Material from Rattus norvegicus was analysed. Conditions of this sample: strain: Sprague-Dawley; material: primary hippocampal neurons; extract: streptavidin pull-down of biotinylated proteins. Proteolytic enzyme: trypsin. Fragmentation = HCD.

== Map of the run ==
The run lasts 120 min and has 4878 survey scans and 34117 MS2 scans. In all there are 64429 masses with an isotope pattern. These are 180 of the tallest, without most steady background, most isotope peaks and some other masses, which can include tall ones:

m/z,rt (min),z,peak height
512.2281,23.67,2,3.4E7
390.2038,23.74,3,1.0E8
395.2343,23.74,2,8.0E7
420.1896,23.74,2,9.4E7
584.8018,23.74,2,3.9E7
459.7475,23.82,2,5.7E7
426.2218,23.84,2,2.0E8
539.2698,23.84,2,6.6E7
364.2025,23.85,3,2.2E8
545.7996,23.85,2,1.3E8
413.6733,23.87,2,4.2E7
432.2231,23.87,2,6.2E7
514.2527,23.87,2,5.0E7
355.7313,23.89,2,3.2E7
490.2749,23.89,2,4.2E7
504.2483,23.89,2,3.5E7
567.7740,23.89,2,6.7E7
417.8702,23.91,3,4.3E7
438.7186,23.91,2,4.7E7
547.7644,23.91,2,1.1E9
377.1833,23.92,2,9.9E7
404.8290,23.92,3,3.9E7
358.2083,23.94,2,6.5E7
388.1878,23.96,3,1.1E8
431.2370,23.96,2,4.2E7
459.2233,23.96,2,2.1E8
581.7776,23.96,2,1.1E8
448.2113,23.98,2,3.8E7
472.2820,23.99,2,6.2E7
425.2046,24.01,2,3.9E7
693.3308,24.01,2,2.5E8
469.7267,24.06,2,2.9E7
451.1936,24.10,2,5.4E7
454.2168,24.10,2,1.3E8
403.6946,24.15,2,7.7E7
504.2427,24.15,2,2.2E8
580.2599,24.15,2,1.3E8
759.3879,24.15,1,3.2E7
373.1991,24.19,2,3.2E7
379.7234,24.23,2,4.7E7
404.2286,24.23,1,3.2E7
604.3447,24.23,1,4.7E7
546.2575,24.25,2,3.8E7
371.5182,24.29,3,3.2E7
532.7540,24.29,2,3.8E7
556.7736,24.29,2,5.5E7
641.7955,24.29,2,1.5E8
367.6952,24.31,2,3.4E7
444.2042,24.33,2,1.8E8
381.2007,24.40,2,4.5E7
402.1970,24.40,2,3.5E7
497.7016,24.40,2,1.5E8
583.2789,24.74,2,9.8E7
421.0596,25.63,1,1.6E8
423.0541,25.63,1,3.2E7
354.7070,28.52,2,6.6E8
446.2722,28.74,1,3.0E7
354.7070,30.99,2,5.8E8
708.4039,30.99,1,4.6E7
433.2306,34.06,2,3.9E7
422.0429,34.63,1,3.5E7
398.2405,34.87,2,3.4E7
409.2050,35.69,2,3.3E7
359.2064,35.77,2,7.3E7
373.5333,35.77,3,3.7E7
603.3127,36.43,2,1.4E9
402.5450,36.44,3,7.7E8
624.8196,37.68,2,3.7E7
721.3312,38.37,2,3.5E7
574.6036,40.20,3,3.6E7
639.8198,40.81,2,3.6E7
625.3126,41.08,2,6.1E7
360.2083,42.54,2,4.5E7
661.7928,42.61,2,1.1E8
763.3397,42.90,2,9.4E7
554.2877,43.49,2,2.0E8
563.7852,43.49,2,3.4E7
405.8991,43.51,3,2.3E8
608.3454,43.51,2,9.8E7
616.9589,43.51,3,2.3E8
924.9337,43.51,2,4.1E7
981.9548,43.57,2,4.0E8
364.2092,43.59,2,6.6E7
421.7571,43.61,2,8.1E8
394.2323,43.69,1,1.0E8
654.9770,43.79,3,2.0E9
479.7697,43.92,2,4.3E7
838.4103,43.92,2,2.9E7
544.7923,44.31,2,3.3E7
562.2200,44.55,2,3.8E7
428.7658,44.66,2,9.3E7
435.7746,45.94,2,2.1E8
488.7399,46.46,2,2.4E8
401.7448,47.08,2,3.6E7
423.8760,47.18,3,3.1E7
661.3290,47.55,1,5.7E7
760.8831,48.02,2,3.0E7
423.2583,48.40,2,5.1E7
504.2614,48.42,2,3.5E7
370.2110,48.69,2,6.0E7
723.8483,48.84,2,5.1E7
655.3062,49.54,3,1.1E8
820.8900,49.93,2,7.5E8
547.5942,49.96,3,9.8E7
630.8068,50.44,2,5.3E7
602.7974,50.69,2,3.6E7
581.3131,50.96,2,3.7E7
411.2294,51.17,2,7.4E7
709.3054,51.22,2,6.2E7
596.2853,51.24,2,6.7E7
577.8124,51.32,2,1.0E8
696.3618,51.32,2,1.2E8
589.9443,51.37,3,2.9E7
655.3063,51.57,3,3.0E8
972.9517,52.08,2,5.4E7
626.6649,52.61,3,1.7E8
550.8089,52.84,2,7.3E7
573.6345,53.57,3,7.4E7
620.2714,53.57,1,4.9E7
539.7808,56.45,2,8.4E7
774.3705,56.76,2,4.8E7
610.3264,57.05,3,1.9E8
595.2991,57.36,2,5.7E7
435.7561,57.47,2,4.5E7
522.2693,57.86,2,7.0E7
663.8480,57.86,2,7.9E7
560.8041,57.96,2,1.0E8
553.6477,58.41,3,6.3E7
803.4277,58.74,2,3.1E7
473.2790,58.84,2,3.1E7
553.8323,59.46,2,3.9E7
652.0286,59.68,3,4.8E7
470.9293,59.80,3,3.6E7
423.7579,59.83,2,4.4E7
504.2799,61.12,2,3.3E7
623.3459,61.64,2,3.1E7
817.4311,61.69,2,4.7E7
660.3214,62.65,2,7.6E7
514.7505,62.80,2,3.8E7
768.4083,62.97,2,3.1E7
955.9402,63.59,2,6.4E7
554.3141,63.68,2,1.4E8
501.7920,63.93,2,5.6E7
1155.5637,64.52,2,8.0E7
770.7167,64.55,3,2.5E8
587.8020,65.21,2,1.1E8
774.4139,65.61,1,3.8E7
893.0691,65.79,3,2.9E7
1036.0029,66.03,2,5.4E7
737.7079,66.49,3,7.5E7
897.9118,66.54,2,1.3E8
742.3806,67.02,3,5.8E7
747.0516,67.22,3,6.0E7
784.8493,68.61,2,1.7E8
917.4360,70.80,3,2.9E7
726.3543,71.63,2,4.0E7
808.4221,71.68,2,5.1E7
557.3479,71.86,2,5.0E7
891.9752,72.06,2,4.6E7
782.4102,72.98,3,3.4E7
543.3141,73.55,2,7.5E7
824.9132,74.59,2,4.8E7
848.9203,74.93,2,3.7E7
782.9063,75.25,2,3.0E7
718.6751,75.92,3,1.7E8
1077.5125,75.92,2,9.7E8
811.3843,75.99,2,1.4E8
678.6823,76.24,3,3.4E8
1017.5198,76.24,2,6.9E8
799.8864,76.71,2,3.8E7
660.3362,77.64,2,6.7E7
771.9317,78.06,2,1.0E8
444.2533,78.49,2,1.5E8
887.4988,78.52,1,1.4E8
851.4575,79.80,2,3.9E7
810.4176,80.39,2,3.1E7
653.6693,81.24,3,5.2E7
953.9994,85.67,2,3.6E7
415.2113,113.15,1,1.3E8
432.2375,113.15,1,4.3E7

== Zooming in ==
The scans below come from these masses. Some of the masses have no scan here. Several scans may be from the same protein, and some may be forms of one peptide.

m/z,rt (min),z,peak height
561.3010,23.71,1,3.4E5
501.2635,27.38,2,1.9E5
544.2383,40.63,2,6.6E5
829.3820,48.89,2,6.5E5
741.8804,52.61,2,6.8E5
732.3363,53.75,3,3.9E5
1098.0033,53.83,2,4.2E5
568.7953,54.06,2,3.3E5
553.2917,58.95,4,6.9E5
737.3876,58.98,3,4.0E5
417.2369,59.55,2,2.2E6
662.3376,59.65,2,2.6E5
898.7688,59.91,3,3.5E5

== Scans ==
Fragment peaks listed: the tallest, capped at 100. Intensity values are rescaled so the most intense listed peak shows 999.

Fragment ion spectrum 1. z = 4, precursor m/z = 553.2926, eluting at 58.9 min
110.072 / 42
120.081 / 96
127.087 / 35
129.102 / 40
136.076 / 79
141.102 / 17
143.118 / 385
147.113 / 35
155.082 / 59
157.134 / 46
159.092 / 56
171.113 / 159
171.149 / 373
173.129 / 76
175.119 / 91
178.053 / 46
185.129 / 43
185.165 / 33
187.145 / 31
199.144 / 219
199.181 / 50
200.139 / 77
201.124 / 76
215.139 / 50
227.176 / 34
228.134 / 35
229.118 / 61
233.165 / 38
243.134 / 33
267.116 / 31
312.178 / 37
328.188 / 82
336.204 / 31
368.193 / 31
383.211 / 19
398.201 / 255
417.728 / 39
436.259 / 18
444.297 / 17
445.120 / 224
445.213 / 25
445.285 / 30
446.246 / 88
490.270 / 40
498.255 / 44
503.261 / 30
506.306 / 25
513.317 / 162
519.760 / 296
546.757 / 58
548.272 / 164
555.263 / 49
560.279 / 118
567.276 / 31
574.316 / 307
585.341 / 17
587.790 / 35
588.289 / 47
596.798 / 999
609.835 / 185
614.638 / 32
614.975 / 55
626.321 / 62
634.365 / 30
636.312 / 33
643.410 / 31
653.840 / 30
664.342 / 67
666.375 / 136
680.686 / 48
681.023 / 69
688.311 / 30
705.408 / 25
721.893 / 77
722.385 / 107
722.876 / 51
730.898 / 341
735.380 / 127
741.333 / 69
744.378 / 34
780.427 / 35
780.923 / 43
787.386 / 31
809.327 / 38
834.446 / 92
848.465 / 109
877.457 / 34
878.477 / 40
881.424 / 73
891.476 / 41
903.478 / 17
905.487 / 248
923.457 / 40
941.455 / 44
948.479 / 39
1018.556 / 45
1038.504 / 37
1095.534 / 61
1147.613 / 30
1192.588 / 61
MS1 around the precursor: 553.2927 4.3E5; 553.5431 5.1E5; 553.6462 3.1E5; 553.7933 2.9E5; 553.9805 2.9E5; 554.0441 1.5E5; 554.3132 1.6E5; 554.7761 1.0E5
Candidate: AVVVHQAEALPGPSLDQWHR, probability 99%
Protein: ADP-ribosylation factor-like protein 6-interacting protein 4 (Arl6ip4, Q4V8I5)
Annotation:
- imm H, 110.072
- internal PG-CO, 127.087
- a2, 143.118
- internal PG, 155.082
- internal AL-CO, 157.134
- imm W, 159.092
- b2, 171.113
- internal VV-CO, 171.149
- internal SL-CO, 173.129
- y1, 175.119
- internal AL, 185.129
- internal VV, 199.144
- internal SL, 201.124
- internal LD, 229.118
- y2, 312.178
- internal VVH, 336.204
- y10³⁺, 398.201
- b8²⁺, 417.728
- y3, 498.255
- b5, 506.306
- y8²⁺, 519.760
- y9²⁺, 548.272
- internal PGPSLD, 567.276
- y10-H2O²⁺, 587.790
- y10-NH3²⁺, 588.289
- y10²⁺, 596.798
- y16³⁺, 614.638
- y16³⁺ isotope, 614.975
- y4, 626.321
- b6, 634.365
- y18³⁺, 680.686
- y18³⁺ isotope, 681.023
- b7, 705.408
- y13-H2O²⁺, 744.378
- b8, 834.446
- b9, 905.487
- y7-H2O, 923.457
- y7, 941.455
- y8, 1038.504
- y9, 1095.534
- y10, 1192.588

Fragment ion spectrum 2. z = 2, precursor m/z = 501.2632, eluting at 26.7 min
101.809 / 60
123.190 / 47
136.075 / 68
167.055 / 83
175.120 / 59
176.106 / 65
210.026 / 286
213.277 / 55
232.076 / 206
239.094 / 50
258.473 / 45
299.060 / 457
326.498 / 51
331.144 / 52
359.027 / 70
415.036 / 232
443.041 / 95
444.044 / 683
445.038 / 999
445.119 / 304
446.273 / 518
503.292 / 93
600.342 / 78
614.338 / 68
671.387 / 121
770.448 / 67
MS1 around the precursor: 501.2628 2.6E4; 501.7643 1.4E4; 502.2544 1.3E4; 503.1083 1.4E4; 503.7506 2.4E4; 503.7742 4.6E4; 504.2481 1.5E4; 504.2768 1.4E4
Candidate: AC[Carbamidomethyl]VAVAGTPR, probability 90%
Protein: Melatonin-related receptor (Gpr50, A6KUL8)
Annotation:
- y1, 175.120
- b2, 232.076
- b3, 331.144
- y6, 600.342
- y7, 671.387
- y8, 770.448

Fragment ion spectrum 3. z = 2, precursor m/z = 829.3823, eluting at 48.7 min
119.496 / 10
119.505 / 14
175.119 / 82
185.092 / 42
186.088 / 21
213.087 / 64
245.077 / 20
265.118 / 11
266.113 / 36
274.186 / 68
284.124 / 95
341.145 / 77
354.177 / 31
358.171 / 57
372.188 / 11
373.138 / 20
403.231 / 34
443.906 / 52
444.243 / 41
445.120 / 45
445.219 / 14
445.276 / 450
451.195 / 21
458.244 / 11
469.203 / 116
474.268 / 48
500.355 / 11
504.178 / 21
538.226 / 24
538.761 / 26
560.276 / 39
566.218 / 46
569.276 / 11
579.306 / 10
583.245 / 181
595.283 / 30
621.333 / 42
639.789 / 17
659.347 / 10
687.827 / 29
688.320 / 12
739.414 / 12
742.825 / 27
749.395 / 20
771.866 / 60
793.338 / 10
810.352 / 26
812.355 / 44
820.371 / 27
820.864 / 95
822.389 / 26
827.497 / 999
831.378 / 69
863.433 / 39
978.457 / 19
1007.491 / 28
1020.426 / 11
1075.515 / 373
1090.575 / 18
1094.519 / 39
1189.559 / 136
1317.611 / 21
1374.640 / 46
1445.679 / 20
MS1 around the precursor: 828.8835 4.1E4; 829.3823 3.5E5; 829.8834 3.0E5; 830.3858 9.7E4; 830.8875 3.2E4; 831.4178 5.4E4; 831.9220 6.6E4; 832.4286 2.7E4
Candidate: DPAGQNPDNQFAEVR, probability 99%
Protein: Melatonin-related receptor (Gpr50, A6KUL8)
Annotation:
- y1, 175.119
- a2, 185.092
- internal GQ, 186.088
- b2, 213.087
- b3-H2O, 266.113
- y2, 274.186
- b3, 284.124
- b4, 341.145
- internal PAGQ, 354.177
- y3, 403.231
- b5-H2O, 451.195
- b5, 469.203
- y4, 474.268
- b6-NH3, 566.218
- b6, 583.245
- y10²⁺, 595.283
- y5, 621.333
- y12²⁺, 687.827
- y6, 749.395
- y14²⁺, 771.866
- precursor-H2O²⁺, 820.371
- precursor-NH3²⁺, 820.864
- y7, 863.433
- y8, 978.457
- y9, 1075.515
- y10, 1189.559
- y11, 1317.611
- y12, 1374.640
- y13, 1445.679

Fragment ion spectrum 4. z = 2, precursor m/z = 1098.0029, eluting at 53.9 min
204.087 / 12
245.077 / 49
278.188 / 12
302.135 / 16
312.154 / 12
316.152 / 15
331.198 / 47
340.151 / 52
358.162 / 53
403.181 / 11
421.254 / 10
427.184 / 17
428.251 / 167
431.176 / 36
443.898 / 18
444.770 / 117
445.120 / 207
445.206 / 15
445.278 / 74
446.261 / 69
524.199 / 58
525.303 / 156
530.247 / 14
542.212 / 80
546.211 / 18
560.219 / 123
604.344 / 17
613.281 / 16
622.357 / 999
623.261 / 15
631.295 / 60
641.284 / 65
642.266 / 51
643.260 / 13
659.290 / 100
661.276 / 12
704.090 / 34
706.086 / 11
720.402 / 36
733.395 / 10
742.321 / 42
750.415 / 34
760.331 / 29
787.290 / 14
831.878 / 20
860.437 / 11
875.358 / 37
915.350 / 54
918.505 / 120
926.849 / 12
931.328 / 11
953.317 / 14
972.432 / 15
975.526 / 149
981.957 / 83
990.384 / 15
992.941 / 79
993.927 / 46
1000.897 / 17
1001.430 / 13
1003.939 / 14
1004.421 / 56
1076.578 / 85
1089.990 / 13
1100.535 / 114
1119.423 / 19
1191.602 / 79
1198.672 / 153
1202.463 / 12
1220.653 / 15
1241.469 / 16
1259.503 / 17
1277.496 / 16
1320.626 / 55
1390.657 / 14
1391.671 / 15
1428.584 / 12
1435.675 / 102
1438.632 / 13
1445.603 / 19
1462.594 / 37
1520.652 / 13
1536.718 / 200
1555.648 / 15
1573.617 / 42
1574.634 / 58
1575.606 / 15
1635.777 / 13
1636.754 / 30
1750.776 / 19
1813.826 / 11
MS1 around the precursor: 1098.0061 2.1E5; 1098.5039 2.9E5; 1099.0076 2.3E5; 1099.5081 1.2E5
Candidate: EDLSDVTDEDTGPAQPPPPSK, probability 99%
Protein: Rab-like protein 6 (Rabl6, A6JT87)
Annotation:
- b2, 245.077
- internal SDV, 302.135
- internal DLS, 316.152
- y3, 331.198
- b3-H2O, 340.151
- b3, 358.162
- internal SDVT, 403.181
- b4-H2O, 427.184
- y4, 428.251
- internal DLSD, 431.176
- y5, 525.303
- b5-H2O, 542.212
- b5, 560.219
- y6-H2O, 604.344
- y6, 622.357
- a6, 631.295
- b6-H2O, 641.284
- b6, 659.290
- y7-NH3, 733.395
- b7-H2O, 742.321
- y7, 750.415
- b7, 760.331
- b8, 875.358
- y9, 918.505
- y10, 975.526
- b9, 1004.421
- y11, 1076.578
- b10, 1119.423
- y12, 1191.602
- b11-H2O, 1202.463
- b12-H2O, 1259.503
- b12, 1277.496
- y13, 1320.626
- y14, 1435.675
- b14, 1445.603
- y15, 1536.718
- b15-H2O, 1555.648
- y16, 1635.777

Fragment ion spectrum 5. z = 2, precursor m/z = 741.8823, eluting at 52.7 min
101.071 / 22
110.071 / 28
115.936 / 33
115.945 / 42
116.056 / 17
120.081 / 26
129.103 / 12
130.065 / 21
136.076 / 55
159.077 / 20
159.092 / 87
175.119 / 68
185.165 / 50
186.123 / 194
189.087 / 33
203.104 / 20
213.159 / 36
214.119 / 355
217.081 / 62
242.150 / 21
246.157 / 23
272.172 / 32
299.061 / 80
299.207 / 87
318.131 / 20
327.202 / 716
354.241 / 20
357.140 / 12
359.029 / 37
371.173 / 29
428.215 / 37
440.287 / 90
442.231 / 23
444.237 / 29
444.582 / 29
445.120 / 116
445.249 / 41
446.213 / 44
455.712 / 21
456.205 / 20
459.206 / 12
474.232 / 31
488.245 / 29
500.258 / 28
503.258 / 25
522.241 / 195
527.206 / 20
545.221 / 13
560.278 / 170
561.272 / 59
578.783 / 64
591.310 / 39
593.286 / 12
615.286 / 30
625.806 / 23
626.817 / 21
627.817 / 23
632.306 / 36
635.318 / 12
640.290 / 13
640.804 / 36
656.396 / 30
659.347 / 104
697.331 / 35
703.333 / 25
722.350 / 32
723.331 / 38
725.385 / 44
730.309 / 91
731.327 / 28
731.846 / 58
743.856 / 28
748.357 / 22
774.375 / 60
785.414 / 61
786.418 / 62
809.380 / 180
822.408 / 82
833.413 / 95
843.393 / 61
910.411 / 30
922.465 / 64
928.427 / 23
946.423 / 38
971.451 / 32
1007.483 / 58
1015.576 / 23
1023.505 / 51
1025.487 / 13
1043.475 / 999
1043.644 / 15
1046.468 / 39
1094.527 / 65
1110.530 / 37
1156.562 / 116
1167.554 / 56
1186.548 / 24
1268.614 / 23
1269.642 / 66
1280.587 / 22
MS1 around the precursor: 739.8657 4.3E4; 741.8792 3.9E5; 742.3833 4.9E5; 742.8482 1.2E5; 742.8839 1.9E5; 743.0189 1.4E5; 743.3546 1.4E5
Candidate: NVLLPGDAAASPSDR, probability 99%
Protein: Melatonin-related receptor (Gpr50, A6KUL8)
Annotation:
- internal AS, 159.077
- y1, 175.119
- internal VL-CO, 185.165
- a2, 186.123
- internal VL, 213.159
- b2, 214.119
- a3, 299.207
- b3, 327.202
- b4, 440.287
- y4, 474.232
- y11²⁺, 522.241
- y12²⁺, 578.783
- y13-NH3²⁺, 626.817
- y6, 632.306
- y7, 703.333
- y8, 774.375
- y10, 946.423
- y11, 1043.475
- y12, 1156.562
- y13, 1269.642

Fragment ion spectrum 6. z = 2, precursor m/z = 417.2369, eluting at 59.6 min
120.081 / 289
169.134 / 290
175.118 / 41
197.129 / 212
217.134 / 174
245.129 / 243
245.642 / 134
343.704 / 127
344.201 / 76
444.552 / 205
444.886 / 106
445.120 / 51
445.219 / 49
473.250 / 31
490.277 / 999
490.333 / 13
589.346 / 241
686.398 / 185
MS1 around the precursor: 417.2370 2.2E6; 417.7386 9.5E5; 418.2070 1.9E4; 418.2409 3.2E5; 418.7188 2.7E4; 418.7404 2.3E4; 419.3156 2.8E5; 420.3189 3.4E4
Candidate: FPVPAFR, probability 99%
Protein: Rab-like protein 6 (Rabl6, A6JT87)
Annotation:
- imm F, 120.081
- internal PV-CO, 169.134
- y1, 175.118
- internal PV, 197.129
- a2, 217.134
- b2, 245.129
- y4²⁺, 245.642
- y6²⁺, 343.704
- b3, 344.201
- y4-NH3, 473.250
- y4, 490.277
- y5, 589.346
- y6, 686.398

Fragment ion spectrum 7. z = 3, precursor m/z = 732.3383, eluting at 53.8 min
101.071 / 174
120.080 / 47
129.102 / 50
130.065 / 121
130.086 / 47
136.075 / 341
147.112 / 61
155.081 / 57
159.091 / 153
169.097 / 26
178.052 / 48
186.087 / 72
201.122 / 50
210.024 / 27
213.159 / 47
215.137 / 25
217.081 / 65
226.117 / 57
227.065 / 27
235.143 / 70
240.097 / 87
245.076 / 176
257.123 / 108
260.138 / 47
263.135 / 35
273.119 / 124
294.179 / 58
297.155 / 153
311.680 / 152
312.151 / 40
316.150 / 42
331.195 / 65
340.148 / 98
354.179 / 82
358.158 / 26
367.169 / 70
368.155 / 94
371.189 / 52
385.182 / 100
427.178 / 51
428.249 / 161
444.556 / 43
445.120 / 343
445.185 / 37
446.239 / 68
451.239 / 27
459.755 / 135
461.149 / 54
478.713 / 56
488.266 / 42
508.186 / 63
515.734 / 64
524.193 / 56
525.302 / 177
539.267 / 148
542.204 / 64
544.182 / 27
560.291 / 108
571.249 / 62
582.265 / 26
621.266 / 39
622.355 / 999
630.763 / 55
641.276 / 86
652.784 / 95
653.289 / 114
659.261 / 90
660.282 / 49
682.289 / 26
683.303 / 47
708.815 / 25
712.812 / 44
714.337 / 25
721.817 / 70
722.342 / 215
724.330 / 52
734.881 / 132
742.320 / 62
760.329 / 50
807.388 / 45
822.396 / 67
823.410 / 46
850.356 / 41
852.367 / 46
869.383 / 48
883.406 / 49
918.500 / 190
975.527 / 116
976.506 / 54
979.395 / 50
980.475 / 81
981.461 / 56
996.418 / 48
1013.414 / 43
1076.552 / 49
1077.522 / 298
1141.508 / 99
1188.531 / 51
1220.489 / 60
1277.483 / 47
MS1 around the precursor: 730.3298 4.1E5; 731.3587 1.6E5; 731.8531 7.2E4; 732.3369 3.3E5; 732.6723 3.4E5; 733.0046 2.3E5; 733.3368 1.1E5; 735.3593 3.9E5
The same neutral mass as scan 4, at another charge and at about the same time. The peaks in common include that scan's b7, b12, y3, y4, y5, y6, y9 and y10.
Candidate: EDLSDVTDEDTGPAQPPPPSK, probability 99%
Protein: Rab-like protein 6 (Rabl6, A6JT87)
Annotation:
- imm Q, 101.071
- y1-H2O, 129.102
- y1-NH3, 130.086
- y1, 147.112
- a2, 217.081
- internal GPA, 226.117
- b2-H2O, 227.065
- b2, 245.076
- internal PAQ, 297.155
- y6²⁺, 311.680
- internal DLS, 316.150
- y3, 331.195
- b3-H2O, 340.148
- b3, 358.158
- b4-H2O, 427.178
- y4, 428.249
- b4, 445.185
- y9-NH3²⁺, 451.239
- y9²⁺, 459.755
- internal TDED, 461.149
- y10²⁺, 488.266
- y5, 525.302
- b5-H2O, 542.204
- y6, 622.355
- b6-H2O, 641.276
- b7-H2O, 742.320
- b7, 760.329
- y9, 918.500
- y10, 975.527
- b11, 1220.489
- b12, 1277.483

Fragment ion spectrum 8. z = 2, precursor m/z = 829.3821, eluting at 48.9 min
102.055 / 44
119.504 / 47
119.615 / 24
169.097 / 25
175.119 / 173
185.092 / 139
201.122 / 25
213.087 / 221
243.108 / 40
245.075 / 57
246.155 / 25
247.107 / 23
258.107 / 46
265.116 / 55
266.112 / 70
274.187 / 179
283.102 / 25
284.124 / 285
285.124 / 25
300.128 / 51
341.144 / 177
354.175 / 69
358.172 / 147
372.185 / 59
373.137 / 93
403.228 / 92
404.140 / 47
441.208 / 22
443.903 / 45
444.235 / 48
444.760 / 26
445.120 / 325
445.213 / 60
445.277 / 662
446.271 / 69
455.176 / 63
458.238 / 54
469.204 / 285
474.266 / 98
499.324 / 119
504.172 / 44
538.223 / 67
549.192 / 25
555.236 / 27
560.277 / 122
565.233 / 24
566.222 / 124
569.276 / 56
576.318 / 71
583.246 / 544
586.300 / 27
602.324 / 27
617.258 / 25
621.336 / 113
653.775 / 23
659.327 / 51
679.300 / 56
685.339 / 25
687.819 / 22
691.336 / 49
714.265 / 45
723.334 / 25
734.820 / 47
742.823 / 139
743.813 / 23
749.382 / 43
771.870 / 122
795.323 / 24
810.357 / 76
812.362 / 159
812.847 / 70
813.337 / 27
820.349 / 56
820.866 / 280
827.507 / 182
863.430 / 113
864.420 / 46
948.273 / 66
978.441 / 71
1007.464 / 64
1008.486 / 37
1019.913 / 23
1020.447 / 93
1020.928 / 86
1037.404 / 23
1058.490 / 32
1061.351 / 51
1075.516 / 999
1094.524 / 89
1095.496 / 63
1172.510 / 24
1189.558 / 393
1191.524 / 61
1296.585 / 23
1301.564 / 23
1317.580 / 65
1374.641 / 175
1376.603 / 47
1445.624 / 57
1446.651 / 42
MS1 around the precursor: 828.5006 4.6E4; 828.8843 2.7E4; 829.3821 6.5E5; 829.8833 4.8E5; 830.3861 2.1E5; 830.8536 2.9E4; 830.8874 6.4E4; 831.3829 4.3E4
The same precursor as scan 3 and at about the same time. The peaks in common include that scan's y5, y6, y7, y9, y10, y12, y12²⁺ and y14²⁺.
Candidate: DPAGQNPDNQFAEVR, probability 99%
Protein: Melatonin-related receptor (Gpr50, A6KUL8)
Annotation:
- imm E, 102.055
- internal PA, 169.097
- y1, 175.119
- a2, 185.092
- b2, 213.087
- internal QN, 243.108
- b3-H2O, 266.112
- y2, 274.187
- b3, 284.124
- internal GQN, 300.128
- b4, 341.144
- internal PAGQ, 354.175
- y3, 403.228
- a5, 441.208
- b5, 469.204
- y4, 474.266
- b6-H2O, 565.233
- b6-NH3, 566.222
- b6, 583.246
- y5, 621.336
- y12-NH3²⁺, 679.300
- y12²⁺, 687.819
- y13²⁺, 723.334
- y6, 749.382
- y14²⁺, 771.870
- b8, 795.323
- precursor-NH3²⁺, 820.866
- y7, 863.430
- y9-NH3, 1058.490
- y9, 1075.516
- y10, 1189.558
- y12, 1374.641

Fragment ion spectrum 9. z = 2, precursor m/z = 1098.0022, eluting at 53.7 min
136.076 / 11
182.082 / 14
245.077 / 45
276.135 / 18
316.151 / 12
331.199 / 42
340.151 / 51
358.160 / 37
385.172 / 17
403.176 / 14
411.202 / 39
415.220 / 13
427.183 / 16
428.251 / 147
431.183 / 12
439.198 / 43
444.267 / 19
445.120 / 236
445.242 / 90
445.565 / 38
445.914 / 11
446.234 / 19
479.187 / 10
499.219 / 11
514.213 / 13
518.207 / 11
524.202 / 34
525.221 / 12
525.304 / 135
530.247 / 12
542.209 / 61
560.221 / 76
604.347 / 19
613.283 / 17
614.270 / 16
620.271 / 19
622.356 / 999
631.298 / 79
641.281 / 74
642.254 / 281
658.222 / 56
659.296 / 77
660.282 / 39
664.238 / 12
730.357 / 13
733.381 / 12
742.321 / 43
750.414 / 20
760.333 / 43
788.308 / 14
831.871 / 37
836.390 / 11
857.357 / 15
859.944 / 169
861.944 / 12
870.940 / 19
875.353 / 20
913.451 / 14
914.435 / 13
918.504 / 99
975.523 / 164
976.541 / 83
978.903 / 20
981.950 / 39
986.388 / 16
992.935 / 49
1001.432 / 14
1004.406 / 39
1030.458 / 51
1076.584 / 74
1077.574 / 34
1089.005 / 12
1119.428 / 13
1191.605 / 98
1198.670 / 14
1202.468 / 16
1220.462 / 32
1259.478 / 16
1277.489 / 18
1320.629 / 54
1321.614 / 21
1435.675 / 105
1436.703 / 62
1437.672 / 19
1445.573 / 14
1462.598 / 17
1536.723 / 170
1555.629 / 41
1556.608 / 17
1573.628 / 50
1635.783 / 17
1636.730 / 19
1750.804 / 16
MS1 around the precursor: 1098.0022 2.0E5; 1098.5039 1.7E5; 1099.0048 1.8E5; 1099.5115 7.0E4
The same precursor as scan 4 and at about the same time. The peaks in common include that scan's y9, y10, y11, y12, y13, y14, y15 and y16.
Candidate: EDLSDVTDEDTGPAQPPPPSK, probability 99%
Protein: Rab-like protein 6 (Rabl6, A6JT87)
Annotation:
- b2, 245.077
- internal DLS, 316.151
- y3, 331.199
- b3-H2O, 340.151
- b3, 358.160
- internal LSDV, 415.220
- b4-H2O, 427.183
- y4, 428.251
- y5, 525.304
- b5-H2O, 542.209
- b5, 560.221
- y6-H2O, 604.347
- y6, 622.356
- a6, 631.298
- b6-H2O, 641.281
- b6, 659.296
- y7-NH3, 733.381
- b7-H2O, 742.321
- y7, 750.414
- b7, 760.333
- b8-H2O, 857.357
- b8, 875.353
- y9, 918.504
- y10, 975.523
- b9-H2O, 986.388
- b9, 1004.406
- y11, 1076.584
- precursor-H2O²⁺, 1089.005
- b10, 1119.428
- y12, 1191.605
- b11-H2O, 1202.468
- b11, 1220.462
- b12-H2O, 1259.478
- b12, 1277.489
- y13, 1320.629
- y14, 1435.675
- b14, 1445.573
- y15, 1536.723
- b15-H2O, 1555.629
- b15-NH3, 1556.608
- b15, 1573.628
- y16, 1635.783
- y17, 1750.804

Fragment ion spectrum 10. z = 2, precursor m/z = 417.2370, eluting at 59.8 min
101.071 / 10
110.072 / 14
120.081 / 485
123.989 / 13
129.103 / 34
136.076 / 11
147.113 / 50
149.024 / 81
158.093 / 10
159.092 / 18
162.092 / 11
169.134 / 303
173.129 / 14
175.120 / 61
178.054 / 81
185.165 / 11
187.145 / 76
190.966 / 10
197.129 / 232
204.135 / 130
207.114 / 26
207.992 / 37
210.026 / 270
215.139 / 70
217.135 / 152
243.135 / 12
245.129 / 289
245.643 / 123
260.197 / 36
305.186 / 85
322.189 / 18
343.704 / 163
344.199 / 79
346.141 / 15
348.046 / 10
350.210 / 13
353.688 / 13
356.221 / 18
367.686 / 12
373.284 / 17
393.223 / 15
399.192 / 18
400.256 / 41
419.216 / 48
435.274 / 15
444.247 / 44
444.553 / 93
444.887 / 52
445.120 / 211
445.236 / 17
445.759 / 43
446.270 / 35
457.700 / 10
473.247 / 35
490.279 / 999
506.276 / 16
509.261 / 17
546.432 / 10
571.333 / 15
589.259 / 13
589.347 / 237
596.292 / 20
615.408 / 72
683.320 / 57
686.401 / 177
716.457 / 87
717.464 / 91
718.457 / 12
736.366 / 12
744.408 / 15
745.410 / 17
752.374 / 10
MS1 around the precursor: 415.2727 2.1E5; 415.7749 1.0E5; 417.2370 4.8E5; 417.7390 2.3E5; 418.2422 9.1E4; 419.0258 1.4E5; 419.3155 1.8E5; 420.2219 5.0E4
Same precursor as scan 6 and at about the same time. The peaks in common include that scan's b2, b3, y1, y4, y4²⁺, y5, y6 and y6²⁺.
Candidate: FPVPAFR, probability 99%
Protein: Rab-like protein 6 (Rabl6, A6JT87)
Annotation:
- imm F, 120.081
- y1-NH3, 158.093
- internal PV-CO, 169.134
- y1, 175.120
- internal PV, 197.129
- a2, 217.135
- b2, 245.129
- y4²⁺, 245.643
- y2, 322.189
- y6²⁺, 343.704
- b3, 344.199
- y3, 393.223
- y4-NH3, 473.247
- y4, 490.279
- y5, 589.347
- y6, 686.401

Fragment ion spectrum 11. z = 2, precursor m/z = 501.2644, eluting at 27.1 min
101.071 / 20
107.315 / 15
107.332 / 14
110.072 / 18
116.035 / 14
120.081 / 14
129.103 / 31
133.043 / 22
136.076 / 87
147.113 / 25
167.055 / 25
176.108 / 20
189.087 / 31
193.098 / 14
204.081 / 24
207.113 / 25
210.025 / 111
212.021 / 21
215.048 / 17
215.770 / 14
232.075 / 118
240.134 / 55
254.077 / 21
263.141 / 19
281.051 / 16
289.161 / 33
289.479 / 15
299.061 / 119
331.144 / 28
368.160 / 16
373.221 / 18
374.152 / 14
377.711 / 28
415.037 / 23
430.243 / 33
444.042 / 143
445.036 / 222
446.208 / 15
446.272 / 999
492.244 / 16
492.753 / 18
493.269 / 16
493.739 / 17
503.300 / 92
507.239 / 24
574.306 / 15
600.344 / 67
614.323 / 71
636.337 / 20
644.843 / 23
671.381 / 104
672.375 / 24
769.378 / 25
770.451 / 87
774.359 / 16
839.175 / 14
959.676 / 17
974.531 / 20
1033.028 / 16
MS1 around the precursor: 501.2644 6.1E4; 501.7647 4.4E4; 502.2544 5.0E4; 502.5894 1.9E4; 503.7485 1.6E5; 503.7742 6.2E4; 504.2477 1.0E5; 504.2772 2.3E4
Same precursor as scan 2 and at about the same time. Shared peaks include scan 2's b2, b3, y6, y7 and y8.
Candidate: AC[Carbamidomethyl]VAVAGTPR, probability 99%
Protein: Melatonin-related receptor (Gpr50, A6KUL8)
Annotation:
- imm C(cam), 133.043
- a2, 204.081
- b2, 232.075
- b3, 331.144
- y3, 373.221
- y4, 430.243
- precursor-NH3²⁺, 492.753
- y6, 600.344
- y7, 671.381
- y8, 770.451

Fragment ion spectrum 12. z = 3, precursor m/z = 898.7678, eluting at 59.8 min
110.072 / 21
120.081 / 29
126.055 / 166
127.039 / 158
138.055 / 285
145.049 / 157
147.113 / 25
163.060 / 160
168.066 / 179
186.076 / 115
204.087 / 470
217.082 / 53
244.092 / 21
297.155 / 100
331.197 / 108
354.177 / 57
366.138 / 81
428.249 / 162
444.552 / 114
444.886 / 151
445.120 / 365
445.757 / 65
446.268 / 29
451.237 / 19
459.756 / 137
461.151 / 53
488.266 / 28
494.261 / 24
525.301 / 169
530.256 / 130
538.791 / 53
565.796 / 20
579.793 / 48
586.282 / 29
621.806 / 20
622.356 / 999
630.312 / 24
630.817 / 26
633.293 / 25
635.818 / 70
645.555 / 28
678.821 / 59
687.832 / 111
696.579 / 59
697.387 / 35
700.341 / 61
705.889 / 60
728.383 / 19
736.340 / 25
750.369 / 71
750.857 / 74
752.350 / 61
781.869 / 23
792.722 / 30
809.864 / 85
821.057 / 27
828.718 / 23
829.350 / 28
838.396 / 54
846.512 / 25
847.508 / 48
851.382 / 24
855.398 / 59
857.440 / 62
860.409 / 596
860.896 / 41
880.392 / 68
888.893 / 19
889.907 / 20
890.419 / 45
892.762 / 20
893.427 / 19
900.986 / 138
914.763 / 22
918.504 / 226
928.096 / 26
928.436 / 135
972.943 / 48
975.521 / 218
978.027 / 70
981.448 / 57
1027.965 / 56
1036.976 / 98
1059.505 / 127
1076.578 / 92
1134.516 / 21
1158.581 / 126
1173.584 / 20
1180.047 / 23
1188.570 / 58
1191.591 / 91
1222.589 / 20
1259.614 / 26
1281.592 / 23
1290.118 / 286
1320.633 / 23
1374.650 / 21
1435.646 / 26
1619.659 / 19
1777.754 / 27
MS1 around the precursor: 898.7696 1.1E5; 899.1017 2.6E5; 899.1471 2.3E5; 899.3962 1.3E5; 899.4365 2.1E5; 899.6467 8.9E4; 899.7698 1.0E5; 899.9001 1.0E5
Relative to scan 7, the neutral mass is about 499.29 Da heavier. The peaks in common include that scan's y3, y4, y5, y6, y9, y9²⁺, y10 and y10²⁺. Shifted by that mass: that scan's b3 to 857.440 (b7 here), b7 to 1259.614 (b11 here).
Candidate: FPVREDLSDVTDEDTGPAQPPPPSK, probability 99%
Protein: Rab-like protein 6 (Rabl6, A6JT87)
Annotation:
- imm F, 120.081
- y1, 147.113
- internal TD, 217.082
- internal PAQ, 297.155
- y3, 331.197
- internal GPAQ, 354.177
- y4, 428.249
- y9-NH3²⁺, 451.237
- y9²⁺, 459.756
- internal TDED, 461.151
- y10²⁺, 488.266
- y5, 525.301
- b9²⁺, 530.256
- y11²⁺, 538.791
- b10²⁺, 579.793
- b11-NH3²⁺, 621.806
- y6, 622.356
- b11²⁺, 630.312
- b11²⁺ isotope, 630.817
- b12-H2O²⁺, 678.821
- b12²⁺, 687.832
- b13²⁺, 752.350
- b14²⁺, 809.864
- b15-H2O²⁺, 851.382
- b7, 857.440
- b16-NH3²⁺, 880.392
- b16²⁺, 888.893
- precursor-H2O³⁺, 892.762
- y9, 918.504
- b17-H2O²⁺, 928.436
- b18²⁺, 972.943
- y10, 975.521
- b19-H2O²⁺, 1027.965
- b19²⁺, 1036.976
- b9, 1059.505
- y11, 1076.578
- b10, 1158.581
- y12-H2O, 1173.584
- y12, 1191.591
- b11, 1259.614
- y13, 1320.633
- b12, 1374.650
- y14, 1435.646

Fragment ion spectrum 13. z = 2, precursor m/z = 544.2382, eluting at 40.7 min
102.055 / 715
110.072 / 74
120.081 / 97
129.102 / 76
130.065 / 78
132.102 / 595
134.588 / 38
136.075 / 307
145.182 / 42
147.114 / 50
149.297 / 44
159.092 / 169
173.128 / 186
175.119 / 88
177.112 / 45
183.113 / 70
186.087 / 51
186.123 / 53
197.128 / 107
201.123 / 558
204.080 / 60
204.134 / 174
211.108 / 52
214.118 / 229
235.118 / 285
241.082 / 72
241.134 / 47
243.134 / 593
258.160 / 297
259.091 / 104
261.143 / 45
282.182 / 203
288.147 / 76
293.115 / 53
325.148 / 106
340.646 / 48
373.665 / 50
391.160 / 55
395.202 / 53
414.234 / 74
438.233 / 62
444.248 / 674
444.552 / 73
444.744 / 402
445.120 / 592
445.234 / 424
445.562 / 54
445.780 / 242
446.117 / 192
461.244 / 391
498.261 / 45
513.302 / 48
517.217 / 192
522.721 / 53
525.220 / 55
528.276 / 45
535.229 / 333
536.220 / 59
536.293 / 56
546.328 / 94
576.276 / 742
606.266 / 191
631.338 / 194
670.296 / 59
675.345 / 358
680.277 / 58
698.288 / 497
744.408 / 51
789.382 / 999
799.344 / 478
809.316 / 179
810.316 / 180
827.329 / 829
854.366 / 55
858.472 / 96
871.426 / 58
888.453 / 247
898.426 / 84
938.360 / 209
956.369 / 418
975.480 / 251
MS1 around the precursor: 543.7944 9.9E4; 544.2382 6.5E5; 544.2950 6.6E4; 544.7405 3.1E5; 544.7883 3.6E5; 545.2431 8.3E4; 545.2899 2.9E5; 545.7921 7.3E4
Candidate: HPAGGDYEEL, probability 99%
Protein: Rab-like protein 6 (Rabl6, A6JT87)
Annotation:
- imm E, 102.055
- imm H, 110.072
- y1, 132.102
- imm Y, 136.075
- internal AGG, 186.087
- b2, 235.118
- y2-H2O, 243.134
- y2, 261.143
- b3-H2O, 288.147
- b7-H2O²⁺, 340.646
- b6-H2O, 517.217
- b6, 535.229
- a7, 670.296
- b7-H2O, 680.277
- b7, 698.288
- b8-H2O, 809.316
- b8-H2O isotope, 810.316
- b8, 827.329
- b9-H2O, 938.360
- b9, 956.369

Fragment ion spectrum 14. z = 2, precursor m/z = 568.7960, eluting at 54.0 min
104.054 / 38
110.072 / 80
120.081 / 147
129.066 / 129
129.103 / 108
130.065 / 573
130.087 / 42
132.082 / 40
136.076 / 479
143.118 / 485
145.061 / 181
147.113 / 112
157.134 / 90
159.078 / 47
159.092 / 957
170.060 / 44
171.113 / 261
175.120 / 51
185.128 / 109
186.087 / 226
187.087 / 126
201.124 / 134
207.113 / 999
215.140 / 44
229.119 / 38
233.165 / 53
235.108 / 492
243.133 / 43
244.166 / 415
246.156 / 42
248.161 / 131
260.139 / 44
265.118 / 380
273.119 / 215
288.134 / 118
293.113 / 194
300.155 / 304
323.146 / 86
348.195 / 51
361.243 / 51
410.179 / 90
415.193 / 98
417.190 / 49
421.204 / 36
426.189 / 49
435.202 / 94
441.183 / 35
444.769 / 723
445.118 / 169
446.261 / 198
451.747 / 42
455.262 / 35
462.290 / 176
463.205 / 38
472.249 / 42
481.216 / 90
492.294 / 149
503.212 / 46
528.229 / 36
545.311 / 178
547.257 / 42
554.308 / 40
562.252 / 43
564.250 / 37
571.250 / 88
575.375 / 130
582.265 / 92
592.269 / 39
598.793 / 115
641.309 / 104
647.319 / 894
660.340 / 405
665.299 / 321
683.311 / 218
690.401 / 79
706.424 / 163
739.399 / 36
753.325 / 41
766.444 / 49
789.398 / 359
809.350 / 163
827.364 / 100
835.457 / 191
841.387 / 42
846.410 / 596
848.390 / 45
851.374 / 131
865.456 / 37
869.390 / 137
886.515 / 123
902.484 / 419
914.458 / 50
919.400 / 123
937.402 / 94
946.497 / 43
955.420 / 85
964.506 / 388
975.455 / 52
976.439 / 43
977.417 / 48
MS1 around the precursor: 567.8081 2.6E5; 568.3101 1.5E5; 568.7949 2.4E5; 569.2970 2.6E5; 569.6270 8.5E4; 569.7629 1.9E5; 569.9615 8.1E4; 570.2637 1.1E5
Candidate: SFLEDTTVPK, probability 95%
Protein: Rab-like protein 6 (Rabl6, A6JT87)
Annotation:
- imm F, 120.081
- y1-H2O, 129.103
- y1-NH3, 130.087
- y1, 147.113
- a2, 207.113
- b2, 235.108
- y2, 244.166
- b3, 348.195
- y8²⁺, 451.747
- b5, 592.269
- y7, 789.398
- y8, 902.484
Likely also present: AVEEMITITK/2 at m/z 567.81, with b2 171.113, y2 248.161, b3 300.155, y3 361.243, y4 462.290, y5 575.375, y7 835.457, y8 964.506

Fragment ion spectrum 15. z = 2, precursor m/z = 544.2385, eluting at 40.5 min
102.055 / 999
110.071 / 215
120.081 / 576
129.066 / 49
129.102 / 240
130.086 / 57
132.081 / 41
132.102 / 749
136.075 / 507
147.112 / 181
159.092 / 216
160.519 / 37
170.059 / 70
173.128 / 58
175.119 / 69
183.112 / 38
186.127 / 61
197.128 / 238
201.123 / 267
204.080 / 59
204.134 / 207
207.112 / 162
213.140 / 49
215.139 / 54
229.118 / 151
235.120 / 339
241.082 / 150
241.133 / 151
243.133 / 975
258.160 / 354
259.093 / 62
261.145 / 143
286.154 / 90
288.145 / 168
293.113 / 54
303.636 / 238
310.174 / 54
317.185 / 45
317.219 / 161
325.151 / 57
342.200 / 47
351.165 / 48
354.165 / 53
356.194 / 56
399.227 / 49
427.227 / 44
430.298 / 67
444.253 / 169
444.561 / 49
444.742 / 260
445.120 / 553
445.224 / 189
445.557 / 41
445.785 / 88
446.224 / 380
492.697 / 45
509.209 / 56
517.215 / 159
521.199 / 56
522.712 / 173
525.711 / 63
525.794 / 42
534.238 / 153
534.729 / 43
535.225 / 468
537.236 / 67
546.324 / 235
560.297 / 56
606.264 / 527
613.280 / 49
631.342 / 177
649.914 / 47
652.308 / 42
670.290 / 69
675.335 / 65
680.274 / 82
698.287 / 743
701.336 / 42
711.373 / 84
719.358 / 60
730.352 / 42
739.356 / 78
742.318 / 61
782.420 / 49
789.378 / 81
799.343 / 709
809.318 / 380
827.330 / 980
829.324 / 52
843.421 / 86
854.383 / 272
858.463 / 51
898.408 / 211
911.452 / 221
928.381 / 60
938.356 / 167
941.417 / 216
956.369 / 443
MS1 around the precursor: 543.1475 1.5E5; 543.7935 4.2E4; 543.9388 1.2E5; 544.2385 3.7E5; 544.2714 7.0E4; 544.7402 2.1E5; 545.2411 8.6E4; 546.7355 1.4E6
The same precursor as scan 13 and at about the same time. Shared peaks include scan 13's b2, b6, b7, b8, b9, y1 and y2.
Candidate: HPAGGDYEEL, probability 99%
Protein: Rab-like protein 6 (Rabl6, A6JT87)
Annotation:
- imm E, 102.055
- imm H, 110.071
- y1, 132.102
- imm Y, 136.075
- b2, 235.120
- y2-H2O, 243.133
- y2, 261.145
- b3-H2O, 288.145
- b6-H2O, 517.215
- b6, 535.225
- a7, 670.290
- b7-H2O, 680.274
- b7, 698.287
- b8-H2O, 809.318
- b8, 827.330
- a9, 928.381
- b9-H2O, 938.356
- b9, 956.369

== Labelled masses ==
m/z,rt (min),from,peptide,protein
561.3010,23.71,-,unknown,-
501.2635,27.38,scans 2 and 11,AC[Carbamidomethyl]VAVAGTPR,Gpr50
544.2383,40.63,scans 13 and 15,HPAGGDYEEL,Rabl6
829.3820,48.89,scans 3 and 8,DPAGQNPDNQFAEVR,Gpr50
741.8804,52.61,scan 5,NVLLPGDAAASPSDR,Gpr50
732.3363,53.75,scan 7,EDLSDVTDEDTGPAQPPPPSK,Rabl6
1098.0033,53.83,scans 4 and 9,EDLSDVTDEDTGPAQPPPPSK,Rabl6
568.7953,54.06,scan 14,SFLEDTTVPK,Rabl6
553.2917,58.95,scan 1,AVVVHQAEALPGPSLDQWHR,Arl6ip4
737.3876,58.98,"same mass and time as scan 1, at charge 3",AVVVHQAEALPGPSLDQWHR,Arl6ip4
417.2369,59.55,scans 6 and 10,FPVPAFR,Rabl6
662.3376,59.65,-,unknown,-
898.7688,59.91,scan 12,FPVREDLSDVTDEDTGPAQPPPPSK,Rabl6

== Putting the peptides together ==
- Scans 2, 3, 5, 8 and 11: 3 peptides of Melatonin-related receptor (Gpr50, A6KUL8). These scans cover residues 228-242, 362-371 and 375-389 of its 594 residues.
- Scans 4, 6, 7, 9, 10, 12, 13, 14 and 15: 5 peptides of Rab-like protein 6 (Rabl6, A6JT87). These scans cover residues 406-415, 592-623 and 722-731 of its 731 residues.